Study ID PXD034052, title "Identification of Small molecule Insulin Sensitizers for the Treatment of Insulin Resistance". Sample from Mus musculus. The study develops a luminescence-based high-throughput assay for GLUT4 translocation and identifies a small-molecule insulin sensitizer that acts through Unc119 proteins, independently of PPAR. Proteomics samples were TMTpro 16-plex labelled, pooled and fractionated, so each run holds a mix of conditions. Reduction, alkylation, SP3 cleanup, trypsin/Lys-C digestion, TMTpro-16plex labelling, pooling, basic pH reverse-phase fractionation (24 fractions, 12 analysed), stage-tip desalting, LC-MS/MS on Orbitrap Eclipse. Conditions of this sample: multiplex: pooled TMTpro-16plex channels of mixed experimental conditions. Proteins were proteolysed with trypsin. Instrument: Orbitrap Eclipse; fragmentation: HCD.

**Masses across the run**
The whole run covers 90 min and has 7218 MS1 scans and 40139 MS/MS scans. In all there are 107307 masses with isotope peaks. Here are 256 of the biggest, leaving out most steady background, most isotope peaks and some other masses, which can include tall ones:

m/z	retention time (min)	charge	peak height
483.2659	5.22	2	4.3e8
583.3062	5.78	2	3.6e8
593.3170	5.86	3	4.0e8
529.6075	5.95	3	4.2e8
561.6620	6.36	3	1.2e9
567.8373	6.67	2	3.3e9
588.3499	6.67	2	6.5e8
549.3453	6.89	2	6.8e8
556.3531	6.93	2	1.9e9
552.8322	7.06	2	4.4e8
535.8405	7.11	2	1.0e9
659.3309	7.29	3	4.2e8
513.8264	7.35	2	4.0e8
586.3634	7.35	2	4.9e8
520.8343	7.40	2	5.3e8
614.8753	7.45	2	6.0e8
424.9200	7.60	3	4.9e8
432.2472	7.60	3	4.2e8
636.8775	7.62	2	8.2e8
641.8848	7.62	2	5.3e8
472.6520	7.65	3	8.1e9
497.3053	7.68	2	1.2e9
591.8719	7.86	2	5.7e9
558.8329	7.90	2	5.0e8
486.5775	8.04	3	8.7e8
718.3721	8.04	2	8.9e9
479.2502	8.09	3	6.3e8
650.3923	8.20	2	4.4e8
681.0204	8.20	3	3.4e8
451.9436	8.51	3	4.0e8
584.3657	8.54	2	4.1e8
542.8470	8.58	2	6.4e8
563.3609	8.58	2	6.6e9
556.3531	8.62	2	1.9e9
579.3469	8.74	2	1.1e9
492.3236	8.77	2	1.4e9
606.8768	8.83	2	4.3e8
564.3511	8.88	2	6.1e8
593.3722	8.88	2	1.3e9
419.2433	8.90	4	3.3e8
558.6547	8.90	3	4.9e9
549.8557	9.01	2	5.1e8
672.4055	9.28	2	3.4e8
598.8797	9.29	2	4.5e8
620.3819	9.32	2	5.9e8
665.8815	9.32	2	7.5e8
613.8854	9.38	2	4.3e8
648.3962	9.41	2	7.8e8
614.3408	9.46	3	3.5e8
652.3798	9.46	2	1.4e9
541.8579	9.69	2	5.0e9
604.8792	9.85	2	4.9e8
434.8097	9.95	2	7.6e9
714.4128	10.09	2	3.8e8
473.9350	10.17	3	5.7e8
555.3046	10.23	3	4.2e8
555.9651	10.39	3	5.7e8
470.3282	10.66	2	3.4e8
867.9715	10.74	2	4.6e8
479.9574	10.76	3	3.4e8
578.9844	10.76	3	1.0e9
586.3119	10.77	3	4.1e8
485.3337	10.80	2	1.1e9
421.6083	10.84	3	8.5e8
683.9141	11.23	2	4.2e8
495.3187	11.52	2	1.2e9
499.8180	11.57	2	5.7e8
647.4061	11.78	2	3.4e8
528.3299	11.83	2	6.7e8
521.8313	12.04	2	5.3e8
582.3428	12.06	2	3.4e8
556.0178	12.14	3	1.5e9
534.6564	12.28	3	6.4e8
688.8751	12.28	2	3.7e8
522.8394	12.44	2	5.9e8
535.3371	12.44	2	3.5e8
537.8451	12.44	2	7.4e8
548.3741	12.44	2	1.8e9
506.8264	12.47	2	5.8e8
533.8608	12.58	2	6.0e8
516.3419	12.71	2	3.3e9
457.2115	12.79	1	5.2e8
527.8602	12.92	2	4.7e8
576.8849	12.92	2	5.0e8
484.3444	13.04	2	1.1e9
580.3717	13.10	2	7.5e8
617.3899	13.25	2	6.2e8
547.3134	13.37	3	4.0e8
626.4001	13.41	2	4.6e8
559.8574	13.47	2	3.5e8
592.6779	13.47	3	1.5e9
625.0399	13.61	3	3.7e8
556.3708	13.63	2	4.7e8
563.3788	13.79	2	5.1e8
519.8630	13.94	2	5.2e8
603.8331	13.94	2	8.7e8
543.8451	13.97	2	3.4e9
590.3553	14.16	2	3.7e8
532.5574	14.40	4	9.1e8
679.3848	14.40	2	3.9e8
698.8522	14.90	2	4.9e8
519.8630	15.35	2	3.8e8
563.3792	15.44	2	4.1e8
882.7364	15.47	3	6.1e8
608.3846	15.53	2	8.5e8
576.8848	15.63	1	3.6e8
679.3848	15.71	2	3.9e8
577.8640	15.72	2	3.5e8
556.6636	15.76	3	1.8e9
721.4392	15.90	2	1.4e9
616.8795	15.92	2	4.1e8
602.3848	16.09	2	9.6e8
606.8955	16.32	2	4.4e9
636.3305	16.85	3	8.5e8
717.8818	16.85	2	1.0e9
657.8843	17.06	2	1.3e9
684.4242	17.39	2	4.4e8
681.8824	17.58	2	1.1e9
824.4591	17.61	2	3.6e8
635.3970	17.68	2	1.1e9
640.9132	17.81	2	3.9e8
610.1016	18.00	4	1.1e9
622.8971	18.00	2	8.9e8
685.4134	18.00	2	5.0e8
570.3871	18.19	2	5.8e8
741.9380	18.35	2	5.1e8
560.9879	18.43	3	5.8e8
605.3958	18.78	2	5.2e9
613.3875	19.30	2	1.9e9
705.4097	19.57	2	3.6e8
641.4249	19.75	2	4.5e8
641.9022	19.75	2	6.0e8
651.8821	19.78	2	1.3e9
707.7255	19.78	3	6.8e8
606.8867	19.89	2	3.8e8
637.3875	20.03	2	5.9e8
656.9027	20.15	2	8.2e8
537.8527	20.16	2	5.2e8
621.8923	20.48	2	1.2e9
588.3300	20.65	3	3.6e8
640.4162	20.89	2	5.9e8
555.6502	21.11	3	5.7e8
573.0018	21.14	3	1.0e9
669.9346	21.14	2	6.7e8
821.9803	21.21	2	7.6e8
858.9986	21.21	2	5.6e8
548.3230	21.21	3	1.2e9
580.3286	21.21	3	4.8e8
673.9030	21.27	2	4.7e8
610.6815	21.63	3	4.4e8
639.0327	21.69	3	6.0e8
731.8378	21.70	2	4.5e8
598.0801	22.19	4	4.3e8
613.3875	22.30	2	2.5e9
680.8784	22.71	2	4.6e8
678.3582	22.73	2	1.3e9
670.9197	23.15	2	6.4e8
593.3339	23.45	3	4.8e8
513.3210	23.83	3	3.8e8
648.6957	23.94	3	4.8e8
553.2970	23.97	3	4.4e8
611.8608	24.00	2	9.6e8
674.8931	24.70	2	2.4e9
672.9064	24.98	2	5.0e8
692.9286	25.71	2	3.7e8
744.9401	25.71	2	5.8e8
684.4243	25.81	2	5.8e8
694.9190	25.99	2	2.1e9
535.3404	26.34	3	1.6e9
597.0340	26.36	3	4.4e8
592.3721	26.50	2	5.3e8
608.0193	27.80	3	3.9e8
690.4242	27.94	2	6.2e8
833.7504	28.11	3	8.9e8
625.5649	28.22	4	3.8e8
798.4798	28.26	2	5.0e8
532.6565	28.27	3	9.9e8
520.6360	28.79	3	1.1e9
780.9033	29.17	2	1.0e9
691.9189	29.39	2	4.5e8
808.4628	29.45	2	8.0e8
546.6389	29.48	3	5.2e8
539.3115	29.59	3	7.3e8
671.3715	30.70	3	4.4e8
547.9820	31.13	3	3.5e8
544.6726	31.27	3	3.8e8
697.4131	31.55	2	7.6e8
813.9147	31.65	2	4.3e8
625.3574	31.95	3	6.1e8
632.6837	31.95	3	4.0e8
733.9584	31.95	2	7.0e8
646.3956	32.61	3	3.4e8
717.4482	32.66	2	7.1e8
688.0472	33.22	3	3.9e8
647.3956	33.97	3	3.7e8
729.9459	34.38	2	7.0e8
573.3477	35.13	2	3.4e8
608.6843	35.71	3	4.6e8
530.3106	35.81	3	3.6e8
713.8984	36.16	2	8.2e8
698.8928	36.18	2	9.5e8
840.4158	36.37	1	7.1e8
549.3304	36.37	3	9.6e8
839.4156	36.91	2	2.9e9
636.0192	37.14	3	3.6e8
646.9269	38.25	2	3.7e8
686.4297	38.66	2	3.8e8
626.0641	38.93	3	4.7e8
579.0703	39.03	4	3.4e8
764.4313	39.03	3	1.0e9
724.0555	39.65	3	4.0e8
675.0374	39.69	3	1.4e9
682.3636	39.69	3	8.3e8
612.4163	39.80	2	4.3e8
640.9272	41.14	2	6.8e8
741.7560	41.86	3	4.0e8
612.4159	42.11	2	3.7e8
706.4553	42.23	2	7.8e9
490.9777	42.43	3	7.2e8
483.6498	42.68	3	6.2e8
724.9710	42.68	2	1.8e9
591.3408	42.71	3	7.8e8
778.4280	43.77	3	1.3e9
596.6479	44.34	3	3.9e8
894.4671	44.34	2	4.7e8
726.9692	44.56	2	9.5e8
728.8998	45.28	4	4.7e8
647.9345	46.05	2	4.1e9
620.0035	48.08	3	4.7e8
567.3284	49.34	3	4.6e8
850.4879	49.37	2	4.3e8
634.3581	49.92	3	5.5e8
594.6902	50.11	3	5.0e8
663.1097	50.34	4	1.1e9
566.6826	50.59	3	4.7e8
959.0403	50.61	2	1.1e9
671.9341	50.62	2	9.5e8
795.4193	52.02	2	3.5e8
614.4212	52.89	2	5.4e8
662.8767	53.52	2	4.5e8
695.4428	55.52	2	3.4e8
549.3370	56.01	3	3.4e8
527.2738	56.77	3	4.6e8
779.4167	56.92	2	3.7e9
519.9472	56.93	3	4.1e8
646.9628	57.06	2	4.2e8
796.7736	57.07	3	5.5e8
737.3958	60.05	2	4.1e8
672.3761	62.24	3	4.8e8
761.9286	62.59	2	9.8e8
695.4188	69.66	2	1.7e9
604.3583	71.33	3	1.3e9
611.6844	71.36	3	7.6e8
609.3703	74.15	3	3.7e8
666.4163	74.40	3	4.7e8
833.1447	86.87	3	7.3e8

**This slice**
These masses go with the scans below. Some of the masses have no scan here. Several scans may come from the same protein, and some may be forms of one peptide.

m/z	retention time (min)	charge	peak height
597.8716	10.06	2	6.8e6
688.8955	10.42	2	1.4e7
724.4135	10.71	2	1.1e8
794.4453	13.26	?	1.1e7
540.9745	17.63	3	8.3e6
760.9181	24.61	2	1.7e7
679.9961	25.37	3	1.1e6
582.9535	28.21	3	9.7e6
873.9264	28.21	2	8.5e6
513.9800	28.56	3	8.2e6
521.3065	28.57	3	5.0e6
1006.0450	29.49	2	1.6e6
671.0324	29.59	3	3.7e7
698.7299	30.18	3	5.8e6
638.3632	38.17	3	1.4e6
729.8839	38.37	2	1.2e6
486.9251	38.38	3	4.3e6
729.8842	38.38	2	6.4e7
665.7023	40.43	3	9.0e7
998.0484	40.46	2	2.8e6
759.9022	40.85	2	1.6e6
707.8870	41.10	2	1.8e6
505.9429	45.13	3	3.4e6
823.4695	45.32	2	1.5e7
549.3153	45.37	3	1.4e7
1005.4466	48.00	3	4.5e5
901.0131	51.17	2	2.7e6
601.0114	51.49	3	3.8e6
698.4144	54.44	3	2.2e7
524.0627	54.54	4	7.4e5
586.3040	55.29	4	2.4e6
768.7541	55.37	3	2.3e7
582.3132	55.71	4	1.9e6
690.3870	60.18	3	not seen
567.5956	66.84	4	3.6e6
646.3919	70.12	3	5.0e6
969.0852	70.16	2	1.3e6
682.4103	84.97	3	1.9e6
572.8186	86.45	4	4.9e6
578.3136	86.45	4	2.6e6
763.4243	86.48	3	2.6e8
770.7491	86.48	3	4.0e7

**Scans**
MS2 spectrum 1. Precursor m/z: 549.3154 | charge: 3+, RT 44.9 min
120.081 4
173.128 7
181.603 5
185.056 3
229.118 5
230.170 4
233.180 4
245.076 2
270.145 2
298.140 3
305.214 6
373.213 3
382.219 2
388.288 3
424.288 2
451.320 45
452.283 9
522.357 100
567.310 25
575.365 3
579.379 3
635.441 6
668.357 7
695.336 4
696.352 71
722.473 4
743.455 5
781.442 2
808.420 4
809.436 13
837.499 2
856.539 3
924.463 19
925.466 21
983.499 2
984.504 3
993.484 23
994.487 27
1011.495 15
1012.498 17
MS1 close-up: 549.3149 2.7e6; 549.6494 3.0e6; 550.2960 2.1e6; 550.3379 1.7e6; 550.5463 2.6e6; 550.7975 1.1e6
Peak identities: 120.081 = imm. F | 229.118 = LD internal | 245.076 = DE internal | 305.214 = cleaved tag | 424.288 = a1 | 451.320 = y1 | 452.283 = b1 | 522.357 = y2 | 567.310 = b2 | 635.441 = y3 | 668.357 = a3 | 696.352 = b3 | 722.473 = y4 | 781.442 = a4 | 809.436 = b4 | 837.499 = y5 | 924.463 = b5 | 925.466 = b5 isotope | 983.499 = a6 | 993.484 = b6-H2O | 994.487 = b6-H2O isotope | 1011.495 = b6 | 1012.498 = b6 isotope
Likeliest peptide: [TMTpro]-FDELDSIAK[TMTpro] (0.99)

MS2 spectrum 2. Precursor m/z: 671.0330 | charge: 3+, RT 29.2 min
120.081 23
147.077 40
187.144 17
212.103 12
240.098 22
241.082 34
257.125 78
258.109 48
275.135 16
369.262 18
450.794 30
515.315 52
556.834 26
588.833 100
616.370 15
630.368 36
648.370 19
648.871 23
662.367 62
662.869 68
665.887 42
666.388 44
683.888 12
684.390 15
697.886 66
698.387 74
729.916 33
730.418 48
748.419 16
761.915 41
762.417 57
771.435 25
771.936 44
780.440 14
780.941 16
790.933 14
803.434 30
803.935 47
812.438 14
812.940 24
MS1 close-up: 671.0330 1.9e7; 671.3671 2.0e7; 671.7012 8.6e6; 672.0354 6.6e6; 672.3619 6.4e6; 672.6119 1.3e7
Peak identities: 120.081 = imm. F | 147.077 = y1 | 257.125 = y2-H2O | 258.109 = y2-NH3 | 275.135 = y2 | 369.262 = b1++ | 450.794 = b2++ | 515.315 = b3++ | 588.833 = b4++ | 662.367 = b5++ | 662.869 = b5++ isotope | 697.886 = b6++ | 698.387 = b6++ isotope | 761.915 = b7++ | 762.417 = b7++ isotope | 803.434 = b8-H2O++ | 803.935 = b8-H2O++ isotope | 812.438 = b8++ | 812.940 = b8++ isotope
Likeliest peptide: [TMTpro]-K[TMTpro]YEM[Oxidation]FAQTLQQ (0.99)

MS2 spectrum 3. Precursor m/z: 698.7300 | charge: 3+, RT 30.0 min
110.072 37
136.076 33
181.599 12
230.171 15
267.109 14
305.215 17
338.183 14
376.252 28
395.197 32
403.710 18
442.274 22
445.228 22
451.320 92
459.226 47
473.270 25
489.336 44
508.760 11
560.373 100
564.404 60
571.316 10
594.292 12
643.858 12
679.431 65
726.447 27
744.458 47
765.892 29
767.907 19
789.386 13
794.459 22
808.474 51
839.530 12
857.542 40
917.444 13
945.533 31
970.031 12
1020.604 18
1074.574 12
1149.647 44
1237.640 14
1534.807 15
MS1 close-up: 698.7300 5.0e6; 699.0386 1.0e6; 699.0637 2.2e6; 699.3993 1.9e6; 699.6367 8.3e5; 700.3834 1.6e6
Peak identities: 110.072 = imm. H | 136.076 = imm. Y | 267.109 = EH internal | 305.215 = cleaved tag | 376.252 = b1 | 451.320 = y1 | 473.270 = y5++ | 489.336 = b2 | 560.373 = b3 | 564.404 = y2 | 643.858 = b9++ | 679.431 = y3 | 726.447 = b5-H2O | 744.458 = b5 | 765.892 = b11++ | 767.907 = y10++ | 808.474 = y4 | 839.530 = b6-H2O | 857.542 = b6 | 945.533 = y5 | 1020.604 = b7 | 1074.574 = y6 | 1149.647 = b8 | 1237.640 = y7 | 1534.807 = y10
Likeliest peptide: [TMTpro]-ALAPSIYEHEDIK[TMTpro] (0.99)

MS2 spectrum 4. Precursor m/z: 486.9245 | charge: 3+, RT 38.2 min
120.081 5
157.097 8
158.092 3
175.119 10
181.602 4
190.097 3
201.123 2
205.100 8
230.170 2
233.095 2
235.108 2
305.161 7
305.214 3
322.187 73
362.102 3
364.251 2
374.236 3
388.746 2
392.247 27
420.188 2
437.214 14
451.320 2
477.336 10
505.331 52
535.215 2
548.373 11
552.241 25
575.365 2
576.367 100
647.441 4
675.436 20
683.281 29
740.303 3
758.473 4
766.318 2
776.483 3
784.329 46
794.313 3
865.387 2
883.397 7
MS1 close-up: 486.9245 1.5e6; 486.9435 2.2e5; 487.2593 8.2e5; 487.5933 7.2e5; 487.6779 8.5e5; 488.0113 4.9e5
Peak identities: 120.081 = imm. F | 158.092 = y1-NH3 | 175.119 = y1 | 201.123 = VT internal | 205.100 = TM-CO internal | 233.095 = TM internal | 305.161 = y2-NH3 | 305.214 = cleaved tag | 322.187 = y2 | 362.102 = MDD internal | 364.251 = a1 | 392.247 = b1 | 420.188 = y3-NH3 | 437.214 = y3 | 477.336 = a2 | 505.331 = b2 | 535.215 = y4-NH3 | 548.373 = a3 | 552.241 = y4 | 576.367 = b3 | 647.441 = a4 | 675.436 = b4 | 683.281 = y5 | 758.473 = b5-H2O | 766.318 = y6-H2O | 776.483 = b5 | 784.329 = y6 | 865.387 = y7-H2O | 883.397 = y7
Likeliest peptide: [TMTpro]-SLAVTMDDFR (0.99)

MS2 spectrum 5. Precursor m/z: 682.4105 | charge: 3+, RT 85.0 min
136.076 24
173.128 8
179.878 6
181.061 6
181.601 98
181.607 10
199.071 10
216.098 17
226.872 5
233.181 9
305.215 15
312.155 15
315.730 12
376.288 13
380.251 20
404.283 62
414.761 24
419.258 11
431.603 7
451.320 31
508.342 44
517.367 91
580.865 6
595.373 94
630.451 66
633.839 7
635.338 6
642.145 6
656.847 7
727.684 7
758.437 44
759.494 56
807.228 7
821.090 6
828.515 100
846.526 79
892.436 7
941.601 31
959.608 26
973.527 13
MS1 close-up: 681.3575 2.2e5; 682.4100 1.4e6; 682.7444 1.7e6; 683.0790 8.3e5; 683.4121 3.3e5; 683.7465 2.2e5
Peak identities: 136.076 = imm. Y | 216.098 = SQ internal | 305.215 = cleaved tag | 376.288 = a1 | 404.283 = b1 | 451.320 = y1 | 508.342 = y2 | 517.367 = b2 | 595.373 = y3 | 630.451 = b3 | 758.437 = y4 | 759.494 = b4 | 828.515 = b5-H2O | 846.526 = b5 | 941.601 = b6-H2O | 959.608 = b6 | 973.527 = y6
Likeliest peptide: [TMTpro]-VILESLLSQYSGK[TMTpro] (0.99)

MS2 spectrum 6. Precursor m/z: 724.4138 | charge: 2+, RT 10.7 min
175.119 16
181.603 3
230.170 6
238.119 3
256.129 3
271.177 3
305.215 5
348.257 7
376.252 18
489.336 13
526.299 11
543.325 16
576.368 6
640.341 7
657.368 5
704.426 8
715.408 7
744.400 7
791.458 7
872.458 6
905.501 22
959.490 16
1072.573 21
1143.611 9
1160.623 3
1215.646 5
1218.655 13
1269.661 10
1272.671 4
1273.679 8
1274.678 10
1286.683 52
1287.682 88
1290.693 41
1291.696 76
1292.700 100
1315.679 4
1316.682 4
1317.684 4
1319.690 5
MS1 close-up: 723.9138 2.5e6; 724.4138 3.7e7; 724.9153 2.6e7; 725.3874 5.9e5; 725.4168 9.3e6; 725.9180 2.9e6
Peak identities: 175.119 = y1 | 238.119 = PSA-H2O internal | 256.129 = PSA internal | 271.177 = y2-NH3 | 305.215 = cleaved tag | 348.257 = a1 | 376.252 = b1 | 489.336 = b2 | 526.299 = y5-NH3 | 543.325 = y5 | 576.368 = b3 | 640.341 = y6-NH3 | 657.368 = y6 | 704.426 = b4 | 715.408 = prec-H2O++ | 744.400 = y7 | 791.458 = b5 | 872.458 = y8 | 905.501 = b6 | 959.490 = y9 | 1072.573 = y10 | 1160.623 = b9
Likeliest peptide: [TMTpro]-ALSQSNPSALR (0.99)

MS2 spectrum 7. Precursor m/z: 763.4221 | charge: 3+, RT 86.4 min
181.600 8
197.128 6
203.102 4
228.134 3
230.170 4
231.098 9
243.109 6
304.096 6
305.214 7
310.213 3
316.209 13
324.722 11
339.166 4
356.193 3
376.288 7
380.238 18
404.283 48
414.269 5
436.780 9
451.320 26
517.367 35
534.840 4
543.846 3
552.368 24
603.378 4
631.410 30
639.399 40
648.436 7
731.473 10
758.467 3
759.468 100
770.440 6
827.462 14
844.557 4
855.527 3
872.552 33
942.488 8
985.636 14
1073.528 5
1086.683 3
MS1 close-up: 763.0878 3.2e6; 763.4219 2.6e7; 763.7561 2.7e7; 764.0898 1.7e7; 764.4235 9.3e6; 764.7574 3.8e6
Peak identities: 203.102 = TE-CO internal | 228.134 = IN internal | 231.098 = TE internal | 243.109 = NQ internal | 304.096 = MDG internal | 305.214 = cleaved tag | 356.193 = INQ internal | 376.288 = a1 | 404.283 = b1 | 451.320 = y1 | 517.367 = b2 | 552.368 = y2 | 631.410 = b3 | 639.399 = y3 | 731.473 = a4 | 759.468 = b4 | 770.440 = y4 | 827.462 = y5 | 844.557 = a5 | 855.527 = b5-NH3 | 872.552 = b5 | 942.488 = y6 | 985.636 = b6 | 1073.528 = y7 | 1086.683 = b7
Likeliest peptide: [TMTpro]-VINQILTEMDGMSTK[TMTpro] (0.99)

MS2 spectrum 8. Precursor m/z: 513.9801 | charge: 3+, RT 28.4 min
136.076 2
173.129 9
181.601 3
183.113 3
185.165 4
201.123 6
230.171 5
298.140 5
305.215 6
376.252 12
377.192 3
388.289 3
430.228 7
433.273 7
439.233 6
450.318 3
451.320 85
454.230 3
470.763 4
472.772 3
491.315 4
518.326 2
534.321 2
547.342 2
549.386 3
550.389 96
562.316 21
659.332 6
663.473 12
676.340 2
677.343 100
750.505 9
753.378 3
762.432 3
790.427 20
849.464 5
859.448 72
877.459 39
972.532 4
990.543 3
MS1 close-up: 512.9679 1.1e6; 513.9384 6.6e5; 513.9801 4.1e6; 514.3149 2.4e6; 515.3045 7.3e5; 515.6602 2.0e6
Peak identities: 173.129 = LS-CO internal | 183.113 = LS-H2O internal | 201.123 = LS internal | 305.215 = cleaved tag | 376.252 = b1 | 433.273 = b2 | 451.320 = y1 | 534.321 = a3 | 550.389 = y2 | 562.316 = b3 | 659.332 = b4-H2O | 663.473 = y3 | 677.343 = b4 | 750.505 = y4 | 762.432 = a5 | 790.427 = b5 | 849.464 = a6 | 859.448 = b6-H2O | 877.459 = b6 | 972.532 = b7-H2O | 990.543 = b7
Likeliest peptide: [TMTpro]-AGEDLSIVK[TMTpro] (0.99)

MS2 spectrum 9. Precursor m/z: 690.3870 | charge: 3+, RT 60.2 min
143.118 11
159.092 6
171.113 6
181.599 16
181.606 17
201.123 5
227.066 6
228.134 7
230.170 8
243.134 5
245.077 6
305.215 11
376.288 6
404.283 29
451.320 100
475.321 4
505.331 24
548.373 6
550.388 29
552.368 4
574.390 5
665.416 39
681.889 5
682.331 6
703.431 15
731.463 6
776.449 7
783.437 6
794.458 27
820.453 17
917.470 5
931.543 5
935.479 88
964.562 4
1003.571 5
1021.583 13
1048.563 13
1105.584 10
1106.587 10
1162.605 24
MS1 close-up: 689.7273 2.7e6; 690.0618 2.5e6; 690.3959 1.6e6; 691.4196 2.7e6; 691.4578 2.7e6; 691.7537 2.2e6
Peak identities: 143.118 = IG-CO internal | 159.092 = imm. W | 171.113 = IG internal | 227.066 = ED-H2O internal | 228.134 = IGG internal | 243.134 = LE internal | 245.077 = ED internal | 305.215 = cleaved tag | 376.288 = a1 | 404.283 = b1 | 451.320 = y1 | 505.331 = b2 | 550.388 = y2 | 665.416 = y3 | 776.449 = y4-H2O | 794.458 = y4 | 820.453 = b4 | 917.470 = b5-H2O | 935.479 = b5 | 964.562 = y6 | 1003.571 = y7-H2O | 1021.583 = y7 | 1048.563 = b6 | 1105.584 = b7 | 1106.587 = b7 isotope | 1162.605 = b8
Likeliest peptide: [TMTpro]-VTWEDIGGLEDVK[TMTpro] (0.99)

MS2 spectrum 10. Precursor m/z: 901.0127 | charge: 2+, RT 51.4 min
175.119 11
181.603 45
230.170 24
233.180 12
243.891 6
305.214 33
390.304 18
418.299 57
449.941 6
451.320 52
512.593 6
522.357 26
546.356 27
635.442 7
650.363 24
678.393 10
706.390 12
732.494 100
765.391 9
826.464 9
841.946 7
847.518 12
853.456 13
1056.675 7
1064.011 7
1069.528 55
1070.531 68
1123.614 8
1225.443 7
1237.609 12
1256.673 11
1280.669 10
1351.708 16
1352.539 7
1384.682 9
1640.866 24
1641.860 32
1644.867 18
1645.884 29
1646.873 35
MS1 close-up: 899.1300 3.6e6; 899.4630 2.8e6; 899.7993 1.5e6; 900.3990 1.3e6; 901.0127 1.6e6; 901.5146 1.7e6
Peak identities: 305.214 = cleaved tag | 390.304 = a1 | 418.299 = b1 | 451.320 = y1 | 522.357 = y2 | 546.356 = b2 | 635.442 = y3 | 678.393 = a3 | 706.390 = b3 | 732.494 = y4 | 847.518 = y5 | 853.456 = b4 | 1069.528 = b6 | 1070.531 = b6 isotope
Likeliest peptide: [TMTpro]-LQC[Carbamidomethyl]FTDPLAK[TMTpro] (0.99)

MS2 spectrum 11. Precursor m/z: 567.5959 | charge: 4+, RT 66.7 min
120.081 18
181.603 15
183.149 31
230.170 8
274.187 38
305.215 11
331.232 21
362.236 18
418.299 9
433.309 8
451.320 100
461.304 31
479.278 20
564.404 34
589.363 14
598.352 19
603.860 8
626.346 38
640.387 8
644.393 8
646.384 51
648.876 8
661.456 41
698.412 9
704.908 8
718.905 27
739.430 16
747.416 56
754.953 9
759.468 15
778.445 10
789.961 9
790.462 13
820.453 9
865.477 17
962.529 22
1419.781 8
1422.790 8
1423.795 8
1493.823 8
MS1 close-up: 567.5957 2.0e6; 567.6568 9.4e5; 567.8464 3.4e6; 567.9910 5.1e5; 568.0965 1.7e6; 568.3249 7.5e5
Peak identities: 305.215 = cleaved tag | 331.232 = y3++ | 362.236 = b1 | 433.309 = a2 | 451.320 = y1 | 461.304 = b2 | 564.404 = y2 | 589.363 = b3 | 646.384 = b4 | 648.876 = y9++ | 661.456 = y3 | 698.412 = y10++ | 754.953 = y11++ | 759.468 = b5 | 1419.781 = b11-NH3 | 1493.823 = b12
Likeliest peptide: [TMTpro]-GVQGIIVVNTEGIPIK[TMTpro], carrying a sodium ion in place of a proton (+21.982 Da) at an undetermined site (0.90)

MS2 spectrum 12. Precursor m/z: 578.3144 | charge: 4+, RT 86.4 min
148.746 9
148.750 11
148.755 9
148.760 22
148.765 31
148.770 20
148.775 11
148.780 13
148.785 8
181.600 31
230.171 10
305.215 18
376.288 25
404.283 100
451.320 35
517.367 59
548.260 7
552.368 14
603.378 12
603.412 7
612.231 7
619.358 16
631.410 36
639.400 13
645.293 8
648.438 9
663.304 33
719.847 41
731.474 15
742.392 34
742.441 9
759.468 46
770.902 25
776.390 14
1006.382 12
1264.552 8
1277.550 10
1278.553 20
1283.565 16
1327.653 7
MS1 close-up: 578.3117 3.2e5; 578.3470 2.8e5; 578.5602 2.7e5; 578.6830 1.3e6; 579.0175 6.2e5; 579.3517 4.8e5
Against scan 7, the neutral mass is about 21.98 Da heavier. Recurring here: that scan's b1, b2, b3, b4, y1, y2 and y3.
Peak identities: 305.215 = cleaved tag | 376.288 = a1 | 404.283 = b1 | 451.320 = y1 | 517.367 = b2 | 552.368 = y2 | 603.412 = a3 | 631.410 = b3 | 639.400 = y3 | 663.304 = y9++ | 719.847 = y10++ | 731.474 = a4 | 742.441 = b4-NH3 | 759.468 = b4 | 776.390 = y11++
Likeliest peptide: [TMTpro]-VINQILTEMDGMSTK[TMTpro] with a sodium ion in place of a proton (+21.982 Da) (unlocalised) (0.90)

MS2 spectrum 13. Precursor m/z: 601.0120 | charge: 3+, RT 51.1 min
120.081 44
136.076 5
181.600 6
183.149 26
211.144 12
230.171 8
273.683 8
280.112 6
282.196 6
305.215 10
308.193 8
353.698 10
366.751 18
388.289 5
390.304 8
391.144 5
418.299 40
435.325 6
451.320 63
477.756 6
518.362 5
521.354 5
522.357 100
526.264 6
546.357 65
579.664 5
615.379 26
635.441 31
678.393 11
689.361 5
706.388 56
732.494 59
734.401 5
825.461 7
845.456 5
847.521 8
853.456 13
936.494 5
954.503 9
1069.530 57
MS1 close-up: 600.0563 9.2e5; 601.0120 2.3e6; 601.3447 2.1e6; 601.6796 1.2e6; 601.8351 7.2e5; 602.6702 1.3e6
The same neutral mass as scan 10, in a different charge state and at about the same time. The peaks in common include scan 10's b3, b4, b6, y1, y2, y3, y4 and y5.
Peak identities: 120.081 = imm. F | 183.149 = PL-CO internal | 211.144 = PL internal | 305.215 = cleaved tag | 366.751 = y4++ | 390.304 = a1 | 418.299 = b1 | 451.320 = y1 | 518.362 = a2 | 522.357 = y2 | 546.357 = b2 | 635.441 = y3 | 678.393 = a3 | 689.361 = b3-NH3 | 706.388 = b3 | 732.494 = y4 | 825.461 = a4 | 847.521 = y5 | 853.456 = b4 | 936.494 = b5-H2O | 954.503 = b5 | 1069.530 = b6
Likeliest peptide: [TMTpro]-LQC[Carbamidomethyl]FTDPLAK[TMTpro] (0.99)

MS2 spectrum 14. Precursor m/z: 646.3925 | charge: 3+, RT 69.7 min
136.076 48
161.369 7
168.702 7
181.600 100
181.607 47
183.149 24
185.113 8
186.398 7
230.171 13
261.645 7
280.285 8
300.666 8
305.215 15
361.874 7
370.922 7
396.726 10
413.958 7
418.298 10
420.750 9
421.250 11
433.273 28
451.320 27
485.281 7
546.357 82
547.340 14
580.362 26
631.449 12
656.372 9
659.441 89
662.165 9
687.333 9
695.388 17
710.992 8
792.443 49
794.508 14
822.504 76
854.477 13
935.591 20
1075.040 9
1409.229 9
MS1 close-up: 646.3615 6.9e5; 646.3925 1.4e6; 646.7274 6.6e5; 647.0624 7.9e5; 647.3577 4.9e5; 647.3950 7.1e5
Peak identities: 136.076 = imm. Y | 305.215 = cleaved tag | 396.726 = y4++ | 433.273 = b1 | 451.320 = y1 | 546.357 = b2 | 580.362 = y2 | 631.449 = a3 | 659.441 = b3 | 695.388 = y3 | 792.443 = y4 | 794.508 = a4 | 822.504 = b4 | 935.591 = b5
Likeliest peptide: [TMTpro]-QLIYIPLPDEK[TMTpro] (0.99)

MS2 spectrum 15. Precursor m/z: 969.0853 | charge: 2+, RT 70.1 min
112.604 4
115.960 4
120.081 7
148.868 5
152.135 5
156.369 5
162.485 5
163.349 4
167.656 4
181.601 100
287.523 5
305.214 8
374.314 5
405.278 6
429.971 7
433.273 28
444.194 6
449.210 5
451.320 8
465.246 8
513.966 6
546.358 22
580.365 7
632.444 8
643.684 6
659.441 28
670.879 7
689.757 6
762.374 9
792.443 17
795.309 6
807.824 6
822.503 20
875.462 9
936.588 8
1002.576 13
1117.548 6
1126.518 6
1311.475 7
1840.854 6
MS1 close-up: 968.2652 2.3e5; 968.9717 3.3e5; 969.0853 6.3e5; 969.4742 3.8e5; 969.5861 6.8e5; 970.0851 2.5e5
The same neutral mass as scan 14, at another charge and at about the same time. Recurring here: scan 14's b1, b2, b3, b4, y1, y2 and y4.
Peak identities: 305.214 = cleaved tag | 405.278 = a1 | 433.273 = b1 | 451.320 = y1 | 546.358 = b2 | 580.365 = y2 | 659.441 = b3 | 792.443 = y4 | 822.503 = b4 | 1002.576 = y6
Likeliest peptide: [TMTpro]-QLIYIPLPDEK[TMTpro] (0.99)

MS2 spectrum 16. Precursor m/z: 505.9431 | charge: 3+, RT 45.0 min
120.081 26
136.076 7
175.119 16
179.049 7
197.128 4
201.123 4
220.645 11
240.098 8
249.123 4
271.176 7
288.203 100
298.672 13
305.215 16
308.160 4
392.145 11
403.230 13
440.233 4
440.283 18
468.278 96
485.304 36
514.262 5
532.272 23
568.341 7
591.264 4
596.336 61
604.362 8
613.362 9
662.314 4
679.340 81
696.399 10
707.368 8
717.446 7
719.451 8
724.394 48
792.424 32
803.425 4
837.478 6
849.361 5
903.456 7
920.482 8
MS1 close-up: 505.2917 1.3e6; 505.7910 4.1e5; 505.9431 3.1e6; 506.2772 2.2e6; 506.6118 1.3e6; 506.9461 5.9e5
Peak identities: 120.081 = imm. F | 136.076 = imm. Y | 175.119 = y1 | 271.176 = y2-NH3 | 288.203 = y2 | 305.215 = cleaved tag | 392.145 = FED internal | 403.230 = y3 | 440.283 = a1 | 468.278 = b1 | 514.262 = y4-H2O | 532.272 = y4 | 568.341 = a2 | 596.336 = b2 | 662.314 = y5-NH3 | 679.340 = y5 | 696.399 = a3 | 707.368 = b3-NH3 | 724.394 = b3 | 792.424 = y6 | 837.478 = b4 | 903.456 = y7-NH3 | 920.482 = y7
Likeliest peptide: [TMTpro]-YQQLFEDIR (0.99)

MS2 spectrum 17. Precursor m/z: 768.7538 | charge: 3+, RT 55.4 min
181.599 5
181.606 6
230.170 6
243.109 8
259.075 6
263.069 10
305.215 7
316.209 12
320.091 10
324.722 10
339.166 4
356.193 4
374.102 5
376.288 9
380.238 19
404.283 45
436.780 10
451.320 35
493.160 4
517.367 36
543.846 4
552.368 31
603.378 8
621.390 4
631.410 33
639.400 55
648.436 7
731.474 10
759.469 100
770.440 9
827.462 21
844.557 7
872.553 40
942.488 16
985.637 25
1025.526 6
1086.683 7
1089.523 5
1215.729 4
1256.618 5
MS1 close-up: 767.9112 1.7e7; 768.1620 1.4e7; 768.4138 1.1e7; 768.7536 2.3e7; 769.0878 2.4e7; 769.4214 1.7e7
Against scan 7, the neutral mass is about 16.00 Da heavier. The peaks in common include scan 7's b6, b7, y1, y2, y3, y4, y5 and y6. Moved by the same mass: that scan's y7 to 1089.523.
Peak identities: 243.109 = NQ internal | 263.069 = M[Oxidation]D internal | 305.215 = cleaved tag | 320.091 = M[Oxidation]DG internal | 356.193 = INQ internal | 376.288 = a1 | 404.283 = b1 | 451.320 = y1 | 493.160 = TEM[Oxidation]D internal | 517.367 = b2 | 552.368 = y2 | 621.390 = y3-H2O | 631.410 = b3 | 639.400 = y3 | 731.474 = a4 | 759.469 = b4 | 770.440 = y4 | 827.462 = y5 | 844.557 = a5 | 872.553 = b5 | 942.488 = y6 | 985.637 = b6 | 1025.526 = y7-CH4SO | 1086.683 = b7 | 1089.523 = y7 | 1215.729 = b8
Likeliest peptide: [TMTpro]-VINQILTEM[Oxidation]DGMSTK[TMTpro] (0.99)

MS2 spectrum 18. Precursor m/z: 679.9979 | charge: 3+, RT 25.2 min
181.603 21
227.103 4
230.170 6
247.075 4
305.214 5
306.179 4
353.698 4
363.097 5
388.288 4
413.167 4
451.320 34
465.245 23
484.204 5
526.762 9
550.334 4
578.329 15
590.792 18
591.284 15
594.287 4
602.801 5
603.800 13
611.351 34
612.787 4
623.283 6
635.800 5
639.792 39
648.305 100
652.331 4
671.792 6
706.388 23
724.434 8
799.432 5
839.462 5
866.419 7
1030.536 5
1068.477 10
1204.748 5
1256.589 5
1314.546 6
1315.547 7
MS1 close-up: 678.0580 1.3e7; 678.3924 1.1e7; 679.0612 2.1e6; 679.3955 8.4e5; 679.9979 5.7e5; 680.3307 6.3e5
Peak identities: 305.214 = cleaved tag | 306.179 = y2++ | 363.097 = C[Carbamidomethyl]SD internal | 451.320 = y1 | 465.245 = b1 | 550.334 = a2 | 578.329 = b2 | 611.351 = y2 | 706.388 = b3 | 724.434 = y3 | 839.462 = y4 | 866.419 = b4 | 1068.477 = b6 | 1314.546 = b8 | 1315.547 = b8 isotope
Likeliest peptide: [TMTpro]-C[Carbamidomethyl]LQC[Carbamidomethyl]SDMDLC[Carbamidomethyl]K[TMTpro] (0.99)

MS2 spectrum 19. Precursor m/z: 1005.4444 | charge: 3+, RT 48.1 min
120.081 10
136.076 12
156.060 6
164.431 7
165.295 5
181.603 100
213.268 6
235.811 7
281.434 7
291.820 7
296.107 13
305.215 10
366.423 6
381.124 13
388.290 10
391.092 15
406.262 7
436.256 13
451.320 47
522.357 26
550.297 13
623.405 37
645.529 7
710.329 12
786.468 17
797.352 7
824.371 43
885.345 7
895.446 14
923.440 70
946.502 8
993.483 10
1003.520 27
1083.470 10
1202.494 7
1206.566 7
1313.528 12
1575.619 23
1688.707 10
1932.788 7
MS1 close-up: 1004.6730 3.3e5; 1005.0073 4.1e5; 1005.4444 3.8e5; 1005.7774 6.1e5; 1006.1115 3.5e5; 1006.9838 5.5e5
Peak identities: 120.081 = imm. F | 136.076 = imm. Y | 305.215 = cleaved tag | 381.124 = C[Carbamidomethyl]YG internal | 391.092 = C[Carbamidomethyl]DD internal | 436.256 = b1 | 451.320 = y1 | 522.357 = y2 | 550.297 = b2 | 623.405 = y3 | 710.329 = b3 | 786.468 = y4 | 824.371 = b4 | 895.446 = a5 | 923.440 = b5 | 946.502 = y5 | 1003.520 = y6 | 1083.470 = b6 | 1313.528 = b8 | 1575.619 = b10 | 1688.707 = b11
Likeliest peptide: [TMTpro]-MNC[Carbamidomethyl]NVC[Carbamidomethyl]DDFDLC[Carbamidomethyl]YGC[Carbamidomethyl]YTAK[TMTpro] (0.99)

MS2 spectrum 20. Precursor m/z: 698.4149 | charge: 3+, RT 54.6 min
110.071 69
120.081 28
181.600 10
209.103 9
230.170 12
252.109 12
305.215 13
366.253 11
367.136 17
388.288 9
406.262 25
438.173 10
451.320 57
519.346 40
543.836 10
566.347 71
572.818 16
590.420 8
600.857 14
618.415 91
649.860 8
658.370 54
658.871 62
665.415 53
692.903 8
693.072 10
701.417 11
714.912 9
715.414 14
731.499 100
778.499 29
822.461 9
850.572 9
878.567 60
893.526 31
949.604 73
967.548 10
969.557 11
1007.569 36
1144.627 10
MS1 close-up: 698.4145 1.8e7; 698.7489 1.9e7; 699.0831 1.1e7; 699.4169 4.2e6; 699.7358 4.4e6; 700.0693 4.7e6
Peak identities: 110.071 = imm. H | 120.081 = imm. F | 209.103 = AH internal | 252.109 = HN internal | 305.215 = cleaved tag | 367.136 = HND internal | 406.262 = b1 | 438.173 = AHND internal | 451.320 = y1 | 519.346 = b2 | 543.836 = b7++ | 566.347 = y2 | 572.818 = y7++ | 590.420 = a3 | 600.857 = b8++ | 618.415 = b3 | 649.860 = b9-NH3++ | 658.370 = b9++ | 658.871 = b9++ isotope | 665.415 = y3 | 714.912 = b10++ | 715.414 = b10++ isotope | 731.499 = b4 | 778.499 = y4 | 850.572 = a5 | 878.567 = b5 | 893.526 = y5 | 949.604 = b6 | 1007.569 = y6 | 1144.627 = y7
Likeliest peptide: [TMTpro]-TIVLFAHNDLVDK[TMTpro] (0.99)

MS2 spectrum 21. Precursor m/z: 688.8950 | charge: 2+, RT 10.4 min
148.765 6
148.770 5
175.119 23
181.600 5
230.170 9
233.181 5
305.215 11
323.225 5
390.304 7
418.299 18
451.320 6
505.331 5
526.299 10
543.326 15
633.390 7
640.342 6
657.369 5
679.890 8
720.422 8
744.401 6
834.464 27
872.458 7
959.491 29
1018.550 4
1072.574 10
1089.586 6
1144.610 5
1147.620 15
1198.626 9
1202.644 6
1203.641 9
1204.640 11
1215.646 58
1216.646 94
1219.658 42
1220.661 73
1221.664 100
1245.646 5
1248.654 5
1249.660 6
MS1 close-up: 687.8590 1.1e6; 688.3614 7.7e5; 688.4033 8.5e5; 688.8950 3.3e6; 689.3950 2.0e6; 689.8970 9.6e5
Relative to scan 6, this peptide measures about 71.04 Da lighter. The peaks in common include that scan's y1, y5, y6, y7, y8 and y9. Shifted by that mass: that scan's b2 to 418.299 (b1 here), b3 to 505.331 (b2 here), b4 to 633.390 (b3 here), b5 to 720.422 (b4 here), b6 to 834.464 (b5 here).
Peak identities: 175.119 = y1 | 305.215 = cleaved tag | 390.304 = a1 | 418.299 = b1 | 505.331 = b2 | 526.299 = y5-NH3 | 543.326 = y5 | 633.390 = b3 | 640.342 = y6-NH3 | 657.369 = y6 | 679.890 = prec-H2O++ | 720.422 = b4 | 744.401 = y7 | 834.464 = b5 | 872.458 = y8 | 959.491 = y9 | 1018.550 = b7 | 1089.586 = b8
Likeliest peptide: [TMTpro]-LSQSNPSALR (0.99)

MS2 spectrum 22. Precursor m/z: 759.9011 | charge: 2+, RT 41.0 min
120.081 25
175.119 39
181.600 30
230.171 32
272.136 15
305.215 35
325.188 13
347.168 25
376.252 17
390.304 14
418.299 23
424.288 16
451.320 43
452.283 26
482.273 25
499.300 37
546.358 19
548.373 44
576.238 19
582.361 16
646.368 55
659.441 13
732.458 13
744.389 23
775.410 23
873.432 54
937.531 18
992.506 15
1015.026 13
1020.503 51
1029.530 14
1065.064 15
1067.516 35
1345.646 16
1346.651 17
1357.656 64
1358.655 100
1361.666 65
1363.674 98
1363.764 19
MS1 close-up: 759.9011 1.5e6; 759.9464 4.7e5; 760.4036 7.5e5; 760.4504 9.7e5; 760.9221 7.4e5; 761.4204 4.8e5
Peak identities: 120.081 = imm. F | 175.119 = y1 | 272.136 = y2-NH3 | 305.215 = cleaved tag | 325.188 = PIN internal | 424.288 = a1 | 452.283 = b1 | 482.273 = y4-NH3 | 499.300 = y4 | 646.368 = y5 | 744.389 = b3 | 775.410 = y6 | 873.432 = b4 | 992.506 = a5 | 1020.503 = b5 | 1067.516 = y8
Likeliest peptide: [TMTpro]-FYEEFPINR (0.99)

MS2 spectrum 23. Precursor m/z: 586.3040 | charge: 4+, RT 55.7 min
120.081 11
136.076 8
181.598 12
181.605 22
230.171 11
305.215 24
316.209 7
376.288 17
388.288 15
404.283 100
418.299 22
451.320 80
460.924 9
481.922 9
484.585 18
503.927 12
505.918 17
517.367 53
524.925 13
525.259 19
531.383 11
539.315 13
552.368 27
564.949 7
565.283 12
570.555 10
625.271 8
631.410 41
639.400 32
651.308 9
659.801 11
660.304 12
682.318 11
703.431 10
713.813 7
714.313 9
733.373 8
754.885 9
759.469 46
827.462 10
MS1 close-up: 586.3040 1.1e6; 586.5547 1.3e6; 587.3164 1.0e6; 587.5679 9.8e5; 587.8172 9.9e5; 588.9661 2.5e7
Compared with scan 17, the neutral mass is about 37.95 Da heavier. The peaks in common include scan 17's b1, b2, b3, b4, y1, y2, y3 and y5.
Peak identities: 305.215 = cleaved tag | 376.288 = a1 | 404.283 = b1 | 451.320 = y1 | 517.367 = b2 | 552.368 = y2 | 631.410 = b3 | 639.400 = y3 | 759.469 = b4 | 827.462 = y5
Likeliest peptide: [TMTpro]-VINQILTEM[Oxidation]DGMSTK[TMTpro] plus a calcium ion in place of two protons (+37.947 Da), site not determined (0.80); alternatively [TMTpro]-VINQILTEMDGM[Oxidation]STK[TMTpro] with a calcium ion in place of two protons (+37.947 Da) (unlocalised) (0.10)
The fragments leave the site open.

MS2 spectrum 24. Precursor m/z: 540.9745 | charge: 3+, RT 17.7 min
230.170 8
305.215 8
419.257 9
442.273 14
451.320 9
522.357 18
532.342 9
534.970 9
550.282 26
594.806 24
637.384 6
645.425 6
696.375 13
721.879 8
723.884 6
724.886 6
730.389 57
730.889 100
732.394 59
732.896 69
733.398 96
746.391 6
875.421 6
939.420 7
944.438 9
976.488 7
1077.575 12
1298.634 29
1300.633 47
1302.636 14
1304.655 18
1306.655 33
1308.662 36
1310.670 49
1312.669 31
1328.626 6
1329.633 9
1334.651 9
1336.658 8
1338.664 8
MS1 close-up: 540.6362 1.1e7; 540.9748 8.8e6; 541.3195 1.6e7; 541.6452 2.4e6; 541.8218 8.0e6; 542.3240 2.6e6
Peak identities: 305.215 = cleaved tag | 419.257 = b1 | 451.320 = y1 | 522.357 = y2 | 532.342 = b2 | 534.970 = prec-H2O+++ | 637.384 = y3 | 645.425 = b3 | 976.488 = y6
Likeliest peptide: [TMTpro]-NIISTEDAK[TMTpro] and a sodium ion in place of a proton (+21.982 Da), position not fixed by the fragments (0.40); alternatively other (0.60)

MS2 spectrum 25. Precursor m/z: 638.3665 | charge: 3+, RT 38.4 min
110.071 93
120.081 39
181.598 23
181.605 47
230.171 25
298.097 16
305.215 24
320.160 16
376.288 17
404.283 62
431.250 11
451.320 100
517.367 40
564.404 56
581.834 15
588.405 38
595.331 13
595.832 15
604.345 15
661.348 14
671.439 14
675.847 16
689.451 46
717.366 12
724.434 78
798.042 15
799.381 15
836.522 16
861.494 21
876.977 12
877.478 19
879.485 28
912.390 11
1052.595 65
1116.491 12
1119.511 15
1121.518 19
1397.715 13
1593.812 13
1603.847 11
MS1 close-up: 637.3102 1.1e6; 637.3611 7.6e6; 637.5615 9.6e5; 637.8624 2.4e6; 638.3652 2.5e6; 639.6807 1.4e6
Peak identities: 110.071 = imm. H | 120.081 = imm. F | 298.097 = HC[Carbamidomethyl] internal | 305.215 = cleaved tag | 320.160 = ATF internal | 376.288 = a1 | 404.283 = b1 | 431.250 = y4++ | 451.320 = y1 | 517.367 = b2 | 564.404 = y2 | 588.405 = b3 | 595.331 = b8++ | 595.832 = b8++ isotope | 671.439 = b4-H2O | 689.451 = b4 | 724.434 = y3 | 836.522 = b5 | 861.494 = y4 | 1052.595 = b7
Likeliest peptide: [TMTpro]-VIATFTDHC[Carbamidomethyl]IK[TMTpro] (0.99)

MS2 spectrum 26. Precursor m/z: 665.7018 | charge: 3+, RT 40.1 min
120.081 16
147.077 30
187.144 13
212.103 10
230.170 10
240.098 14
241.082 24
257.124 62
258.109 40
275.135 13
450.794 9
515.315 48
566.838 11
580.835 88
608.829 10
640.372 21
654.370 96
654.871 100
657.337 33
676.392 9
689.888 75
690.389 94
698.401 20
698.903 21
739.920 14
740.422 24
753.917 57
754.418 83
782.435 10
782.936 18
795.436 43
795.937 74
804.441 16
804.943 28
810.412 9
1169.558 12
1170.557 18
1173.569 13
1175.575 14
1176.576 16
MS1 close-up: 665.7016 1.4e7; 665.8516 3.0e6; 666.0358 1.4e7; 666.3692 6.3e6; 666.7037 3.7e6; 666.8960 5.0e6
Compared with scan 2, the neutral mass is about 15.99 Da lighter. Shared peaks include that scan's b2++, b3++, y1 and y2. Shifted by that mass, divided by the ion's charge: scan 2's b4++ to 580.835, b5++ to 654.370, b6++ to 689.888, b7++ to 753.917, b8++ to 804.441.
Peak identities: 120.081 = imm. F | 147.077 = y1 | 257.124 = y2-H2O | 258.109 = y2-NH3 | 275.135 = y2 | 450.794 = b2++ | 515.315 = b3++ | 580.835 = b4++ | 654.370 = b5++ | 654.871 = b5++ isotope | 689.888 = b6++ | 690.389 = b6++ isotope | 753.917 = b7++ | 754.418 = b7++ isotope | 795.436 = b8-H2O++ | 795.937 = b8-H2O++ isotope | 804.441 = b8++ | 804.943 = b8++ isotope
Likeliest peptide: [TMTpro]-K[TMTpro]YEMFAQTLQQ (0.99)

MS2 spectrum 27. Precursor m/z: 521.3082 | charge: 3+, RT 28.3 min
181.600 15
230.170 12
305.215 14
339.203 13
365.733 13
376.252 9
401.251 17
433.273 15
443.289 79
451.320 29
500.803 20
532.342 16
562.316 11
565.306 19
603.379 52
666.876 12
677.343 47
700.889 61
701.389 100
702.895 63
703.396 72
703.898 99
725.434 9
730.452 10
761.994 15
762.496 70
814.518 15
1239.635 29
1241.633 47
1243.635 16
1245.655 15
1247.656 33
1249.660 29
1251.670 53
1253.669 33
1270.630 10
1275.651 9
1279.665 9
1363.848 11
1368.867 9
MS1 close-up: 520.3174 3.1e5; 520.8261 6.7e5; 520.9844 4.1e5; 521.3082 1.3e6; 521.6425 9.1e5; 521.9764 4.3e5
Peak identities: nothing assigned
Likeliest peptide: no confident match

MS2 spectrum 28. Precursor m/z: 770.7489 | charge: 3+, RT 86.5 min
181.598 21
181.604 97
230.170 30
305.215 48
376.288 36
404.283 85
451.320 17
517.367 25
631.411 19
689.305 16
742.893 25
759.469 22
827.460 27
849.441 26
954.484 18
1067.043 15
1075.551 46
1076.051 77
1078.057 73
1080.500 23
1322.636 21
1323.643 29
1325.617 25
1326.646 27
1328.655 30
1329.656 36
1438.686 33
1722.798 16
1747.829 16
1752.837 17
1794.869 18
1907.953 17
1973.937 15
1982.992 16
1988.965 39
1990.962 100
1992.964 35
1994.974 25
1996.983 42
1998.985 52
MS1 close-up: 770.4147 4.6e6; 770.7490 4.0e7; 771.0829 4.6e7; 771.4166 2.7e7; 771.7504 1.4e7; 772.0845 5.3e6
The same neutral mass as scan 12, in a different charge state and at about the same time. Recurring here: scan 12's b1, b2, b3, b4 and y1.
Peak identities: 305.215 = cleaved tag | 376.288 = a1 | 404.283 = b1 | 451.320 = y1 | 517.367 = b2 | 631.411 = b3 | 759.469 = b4 | 827.460 = y5 | 1438.686 = y10
Likeliest peptide: [TMTpro]-VINQILTEMDGMSTK[TMTpro] and a sodium ion in place of a proton (+21.982 Da), position not fixed by the fragments (0.90)

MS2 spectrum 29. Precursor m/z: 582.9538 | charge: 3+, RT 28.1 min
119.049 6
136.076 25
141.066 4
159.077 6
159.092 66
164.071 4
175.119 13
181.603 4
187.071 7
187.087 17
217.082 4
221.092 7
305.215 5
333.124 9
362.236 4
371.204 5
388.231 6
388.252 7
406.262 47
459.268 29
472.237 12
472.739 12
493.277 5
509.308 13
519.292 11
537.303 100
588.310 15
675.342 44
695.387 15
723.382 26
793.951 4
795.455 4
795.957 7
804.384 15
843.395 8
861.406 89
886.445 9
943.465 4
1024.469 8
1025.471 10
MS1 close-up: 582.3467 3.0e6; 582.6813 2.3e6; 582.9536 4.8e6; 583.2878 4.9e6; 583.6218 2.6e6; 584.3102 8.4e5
Peak identities: 159.077 = GE-CO internal | 159.092 = imm. W | 175.119 = y1 | 187.071 = GE internal | 217.082 = ES internal | 305.215 = cleaved tag | 371.204 = y3-NH3 | 388.231 = y3 | 406.262 = b1 | 459.268 = y4 | 509.308 = a2 | 519.292 = b2-H2O | 537.303 = b2 | 588.310 = y5 | 675.342 = y6 | 804.384 = y7 | 843.395 = y8-H2O | 861.406 = y8 | 886.445 = b4 | 943.465 = b5
Likeliest peptide: [TMTpro]-TMW[Oxidation]FGESEANVR (0.90); alternatively [TMTpro]-TM[Oxidation]WFGESEANVR (0.10)
The fragments leave the site open.

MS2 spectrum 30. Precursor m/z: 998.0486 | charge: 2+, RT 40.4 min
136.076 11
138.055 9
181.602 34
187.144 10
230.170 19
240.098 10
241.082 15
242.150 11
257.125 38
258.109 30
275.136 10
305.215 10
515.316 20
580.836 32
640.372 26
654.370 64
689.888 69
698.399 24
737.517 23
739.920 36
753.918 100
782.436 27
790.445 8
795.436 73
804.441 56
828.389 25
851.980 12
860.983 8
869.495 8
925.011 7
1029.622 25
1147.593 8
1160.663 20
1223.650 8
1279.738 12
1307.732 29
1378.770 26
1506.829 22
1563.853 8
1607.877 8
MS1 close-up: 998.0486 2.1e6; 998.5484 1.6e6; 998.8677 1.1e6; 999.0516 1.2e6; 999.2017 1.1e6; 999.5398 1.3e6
The same neutral mass as scan 26, in a different charge state and at about the same time. The peaks in common include scan 26's b5++, b6++, b7++, b8++ and y2.
Peak identities: 136.076 = imm. Y | 242.150 = LQ internal | 257.125 = y2-H2O | 258.109 = y2-NH3 | 275.136 = y2 | 305.215 = cleaved tag | 654.370 = b5++ | 689.888 = b6++ | 737.517 = b1 | 753.918 = b7++ | 795.436 = b8-H2O++ | 804.441 = b8++ | 851.980 = b9-H2O++ | 860.983 = b9++ | 925.011 = b10++ | 1029.622 = b3 | 1160.663 = b4 | 1279.738 = a5 | 1307.732 = b5 | 1378.770 = b6 | 1506.829 = b7 | 1607.877 = b8
Likeliest peptide: [TMTpro]-K[TMTpro]YEMFAQTLQQ (0.99)

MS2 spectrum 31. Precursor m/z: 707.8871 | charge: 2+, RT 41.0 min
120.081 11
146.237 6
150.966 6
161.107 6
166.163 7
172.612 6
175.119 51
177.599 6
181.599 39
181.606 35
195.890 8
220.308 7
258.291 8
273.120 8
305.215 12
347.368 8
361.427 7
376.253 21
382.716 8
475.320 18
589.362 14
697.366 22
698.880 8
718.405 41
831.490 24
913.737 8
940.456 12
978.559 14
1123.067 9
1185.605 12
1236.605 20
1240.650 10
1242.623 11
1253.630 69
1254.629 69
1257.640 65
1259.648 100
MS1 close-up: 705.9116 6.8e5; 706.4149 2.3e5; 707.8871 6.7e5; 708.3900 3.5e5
Peak identities: 120.081 = imm. F | 175.119 = y1 | 273.120 = y2-NH3 | 305.215 = cleaved tag | 376.253 = b1 | 475.320 = b2 | 589.362 = b3 | 697.366 = y5 | 698.880 = prec-H2O++ | 718.405 = b4 | 831.490 = b5 | 940.456 = y7 | 978.559 = b6 | 1240.650 = b8
Likeliest peptide: [TMTpro]-AVNEIFFDR (0.99)

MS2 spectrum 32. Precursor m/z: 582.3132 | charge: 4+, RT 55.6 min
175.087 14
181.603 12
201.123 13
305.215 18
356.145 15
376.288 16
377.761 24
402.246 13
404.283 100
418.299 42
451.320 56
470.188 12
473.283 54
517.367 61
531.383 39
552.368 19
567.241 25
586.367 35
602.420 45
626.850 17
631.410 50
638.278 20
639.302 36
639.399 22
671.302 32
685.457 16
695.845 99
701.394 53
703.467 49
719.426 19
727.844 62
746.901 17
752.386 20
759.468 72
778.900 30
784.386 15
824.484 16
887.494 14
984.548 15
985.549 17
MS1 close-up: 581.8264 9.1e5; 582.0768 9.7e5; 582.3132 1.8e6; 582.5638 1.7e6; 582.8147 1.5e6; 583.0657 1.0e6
Relative to scan 12, this peptide measures about 16.00 Da heavier. Recurring here: scan 12's b1, b2, b3, b4, y1, y2 and y3. Moved by the same mass, divided by the ion's charge: that scan's y9++ to 671.302, y10++ to 727.844, y11++ to 784.386.
Peak identities: 305.215 = cleaved tag | 376.288 = a1 | 404.283 = b1 | 451.320 = y1 | 517.367 = b2 | 552.368 = y2 | 631.410 = b3 | 639.302 = y9-CH4SO++ | 639.399 = y3 | 671.302 = y9++ | 695.845 = y10-CH4SO++ | 727.844 = y10++ | 752.386 = y11-CH4SO++ | 759.468 = b4 | 784.386 = y11++
Likeliest peptide: [TMTpro]-VINQILTEM[Oxidation]DGMSTK[TMTpro] and a sodium ion in place of a proton (+21.982 Da), position not fixed by the fragments (0.65); alternatively [TMTpro]-VINQILTEMDGM[Oxidation]STK[TMTpro] with a sodium ion in place of a proton (+21.982 Da) (unlocalised) (0.20)
The fragments leave the site open.

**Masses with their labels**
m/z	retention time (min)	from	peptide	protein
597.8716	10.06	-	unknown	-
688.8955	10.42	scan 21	[TMTpro]-LSQSNPSALR	Vcp
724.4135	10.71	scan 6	[TMTpro]-ALSQSNPSALR	Vcp
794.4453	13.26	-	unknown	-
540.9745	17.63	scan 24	[TMTpro]-NIISTEDAK[TMTpro] with a sodium ion in place of a proton (+21.982 Da) (unlocalised) (only a guess)	Splicing factor C9orf78 homolog (Q3TQI7), if the peptide is right
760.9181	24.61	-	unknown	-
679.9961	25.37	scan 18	[TMTpro]-C[Carbamidomethyl]LQC[Carbamidomethyl]SDMDLC[Carbamidomethyl]K[TMTpro]	Zzef1
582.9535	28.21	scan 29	[TMTpro]-TMW[Oxidation]FGESEANVR (site uncertain)	Vcp
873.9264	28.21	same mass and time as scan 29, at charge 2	[TMTpro]-TMW[Oxidation]FGESEANVR (site uncertain)	Vcp
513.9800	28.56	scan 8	[TMTpro]-AGEDLSIVK[TMTpro]	Zzef1
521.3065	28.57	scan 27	unknown	-
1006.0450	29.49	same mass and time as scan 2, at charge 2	[TMTpro]-K[TMTpro]YEM[Oxidation]FAQTLQQ	Vcp
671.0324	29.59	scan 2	[TMTpro]-K[TMTpro]YEM[Oxidation]FAQTLQQ	Vcp
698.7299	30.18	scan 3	[TMTpro]-ALAPSIYEHEDIK[TMTpro]	Mcm4
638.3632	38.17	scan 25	[TMTpro]-VIATFTDHC[Carbamidomethyl]IK[TMTpro]	Zzef1
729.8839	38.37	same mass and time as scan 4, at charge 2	[TMTpro]-SLAVTMDDFR	Vcp
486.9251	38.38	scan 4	[TMTpro]-SLAVTMDDFR	Vcp
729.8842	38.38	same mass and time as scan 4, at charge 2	[TMTpro]-SLAVTMDDFR	Vcp
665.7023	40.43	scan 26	[TMTpro]-K[TMTpro]YEMFAQTLQQ	Vcp
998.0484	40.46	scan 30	[TMTpro]-K[TMTpro]YEMFAQTLQQ	Vcp
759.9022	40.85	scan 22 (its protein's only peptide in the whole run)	[TMTpro]-FYEEFPINR	Galns (rests on one peptide)
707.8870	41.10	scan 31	[TMTpro]-AVNEIFFDR	Mcm4
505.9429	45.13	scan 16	[TMTpro]-YQQLFEDIR	Mcm4
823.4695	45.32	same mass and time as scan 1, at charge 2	[TMTpro]-FDELDSIAK[TMTpro]	Vcp
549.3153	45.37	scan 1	[TMTpro]-FDELDSIAK[TMTpro]	Vcp
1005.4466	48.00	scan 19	[TMTpro]-MNC[Carbamidomethyl]NVC[Carbamidomethyl]DDFDLC[Carbamidomethyl]YGC[Carbamidomethyl]YTAK[TMTpro]	Zzef1
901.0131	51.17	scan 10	[TMTpro]-LQC[Carbamidomethyl]FTDPLAK[TMTpro]	Mcm4
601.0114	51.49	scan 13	[TMTpro]-LQC[Carbamidomethyl]FTDPLAK[TMTpro]	Mcm4
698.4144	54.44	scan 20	[TMTpro]-TIVLFAHNDLVDK[TMTpro]	Mcm4
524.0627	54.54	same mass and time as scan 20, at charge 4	[TMTpro]-TIVLFAHNDLVDK[TMTpro]	Mcm4
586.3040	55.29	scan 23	[TMTpro]-VINQILTEM[Oxidation]DGMSTK[TMTpro] + a calcium ion in place of two protons (+37.947 Da) (site open) (site uncertain)	Vcp
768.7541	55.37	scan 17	[TMTpro]-VINQILTEM[Oxidation]DGMSTK[TMTpro]	Vcp
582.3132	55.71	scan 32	[TMTpro]-VINQILTEM[Oxidation]DGMSTK[TMTpro] with a sodium ion in place of a proton (+21.982 Da) (unlocalised) (site uncertain)	Vcp
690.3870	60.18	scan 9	[TMTpro]-VTWEDIGGLEDVK[TMTpro]	Vcp
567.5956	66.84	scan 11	[TMTpro]-GVQGIIVVNTEGIPIK[TMTpro] with a sodium ion in place of a proton (+21.982 Da) (unlocalised)	Dynlrb1
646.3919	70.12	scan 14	[TMTpro]-QLIYIPLPDEK[TMTpro]	Vcp
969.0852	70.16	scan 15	[TMTpro]-QLIYIPLPDEK[TMTpro]	Vcp
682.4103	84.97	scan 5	[TMTpro]-VILESLLSQYSGK[TMTpro]	Zzef1
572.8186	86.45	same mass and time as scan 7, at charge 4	[TMTpro]-VINQILTEMDGMSTK[TMTpro]	Vcp
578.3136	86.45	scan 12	[TMTpro]-VINQILTEMDGMSTK[TMTpro] + a sodium ion in place of a proton (+21.982 Da) (site open)	Vcp
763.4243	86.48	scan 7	[TMTpro]-VINQILTEMDGMSTK[TMTpro]	Vcp
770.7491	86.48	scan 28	[TMTpro]-VINQILTEMDGMSTK[TMTpro] with a sodium ion in place of a proton (+21.982 Da) (unlocalised)	Vcp

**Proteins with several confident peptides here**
- Scans 1, 2, 4, 6, 7, 9, 12, 14, 15, 17, 21, 23, 26, 28, 29, 30 and 32: 9 peptides of Transitional endoplasmic reticulum ATPase (Vcp, Q01853). These scans cover residues 444-453, 455-465, 474-486, 549-560, 576-584, 600-614, 641-651 and 754-764 of its 806 residues.
- Scans 3, 10, 13, 16, 20 and 31: 5 peptides of DNA replication licensing factor MCM4 (Mcm4, P49717). These scans cover residues 169-178, 239-247, 368-380, 464-476 and 819-827 of its 862 residues.
- Scans 5, 8, 18, 19 and 25: 5 peptides of Zinc finger ZZ-type and EF-hand domain-containing protein 1 (Zzef1, Q5SSH7). These scans cover residues 1007-1019, 1795-1805, 1842-1860, 2017-2025 and 2184-2194 of its 2924 residues.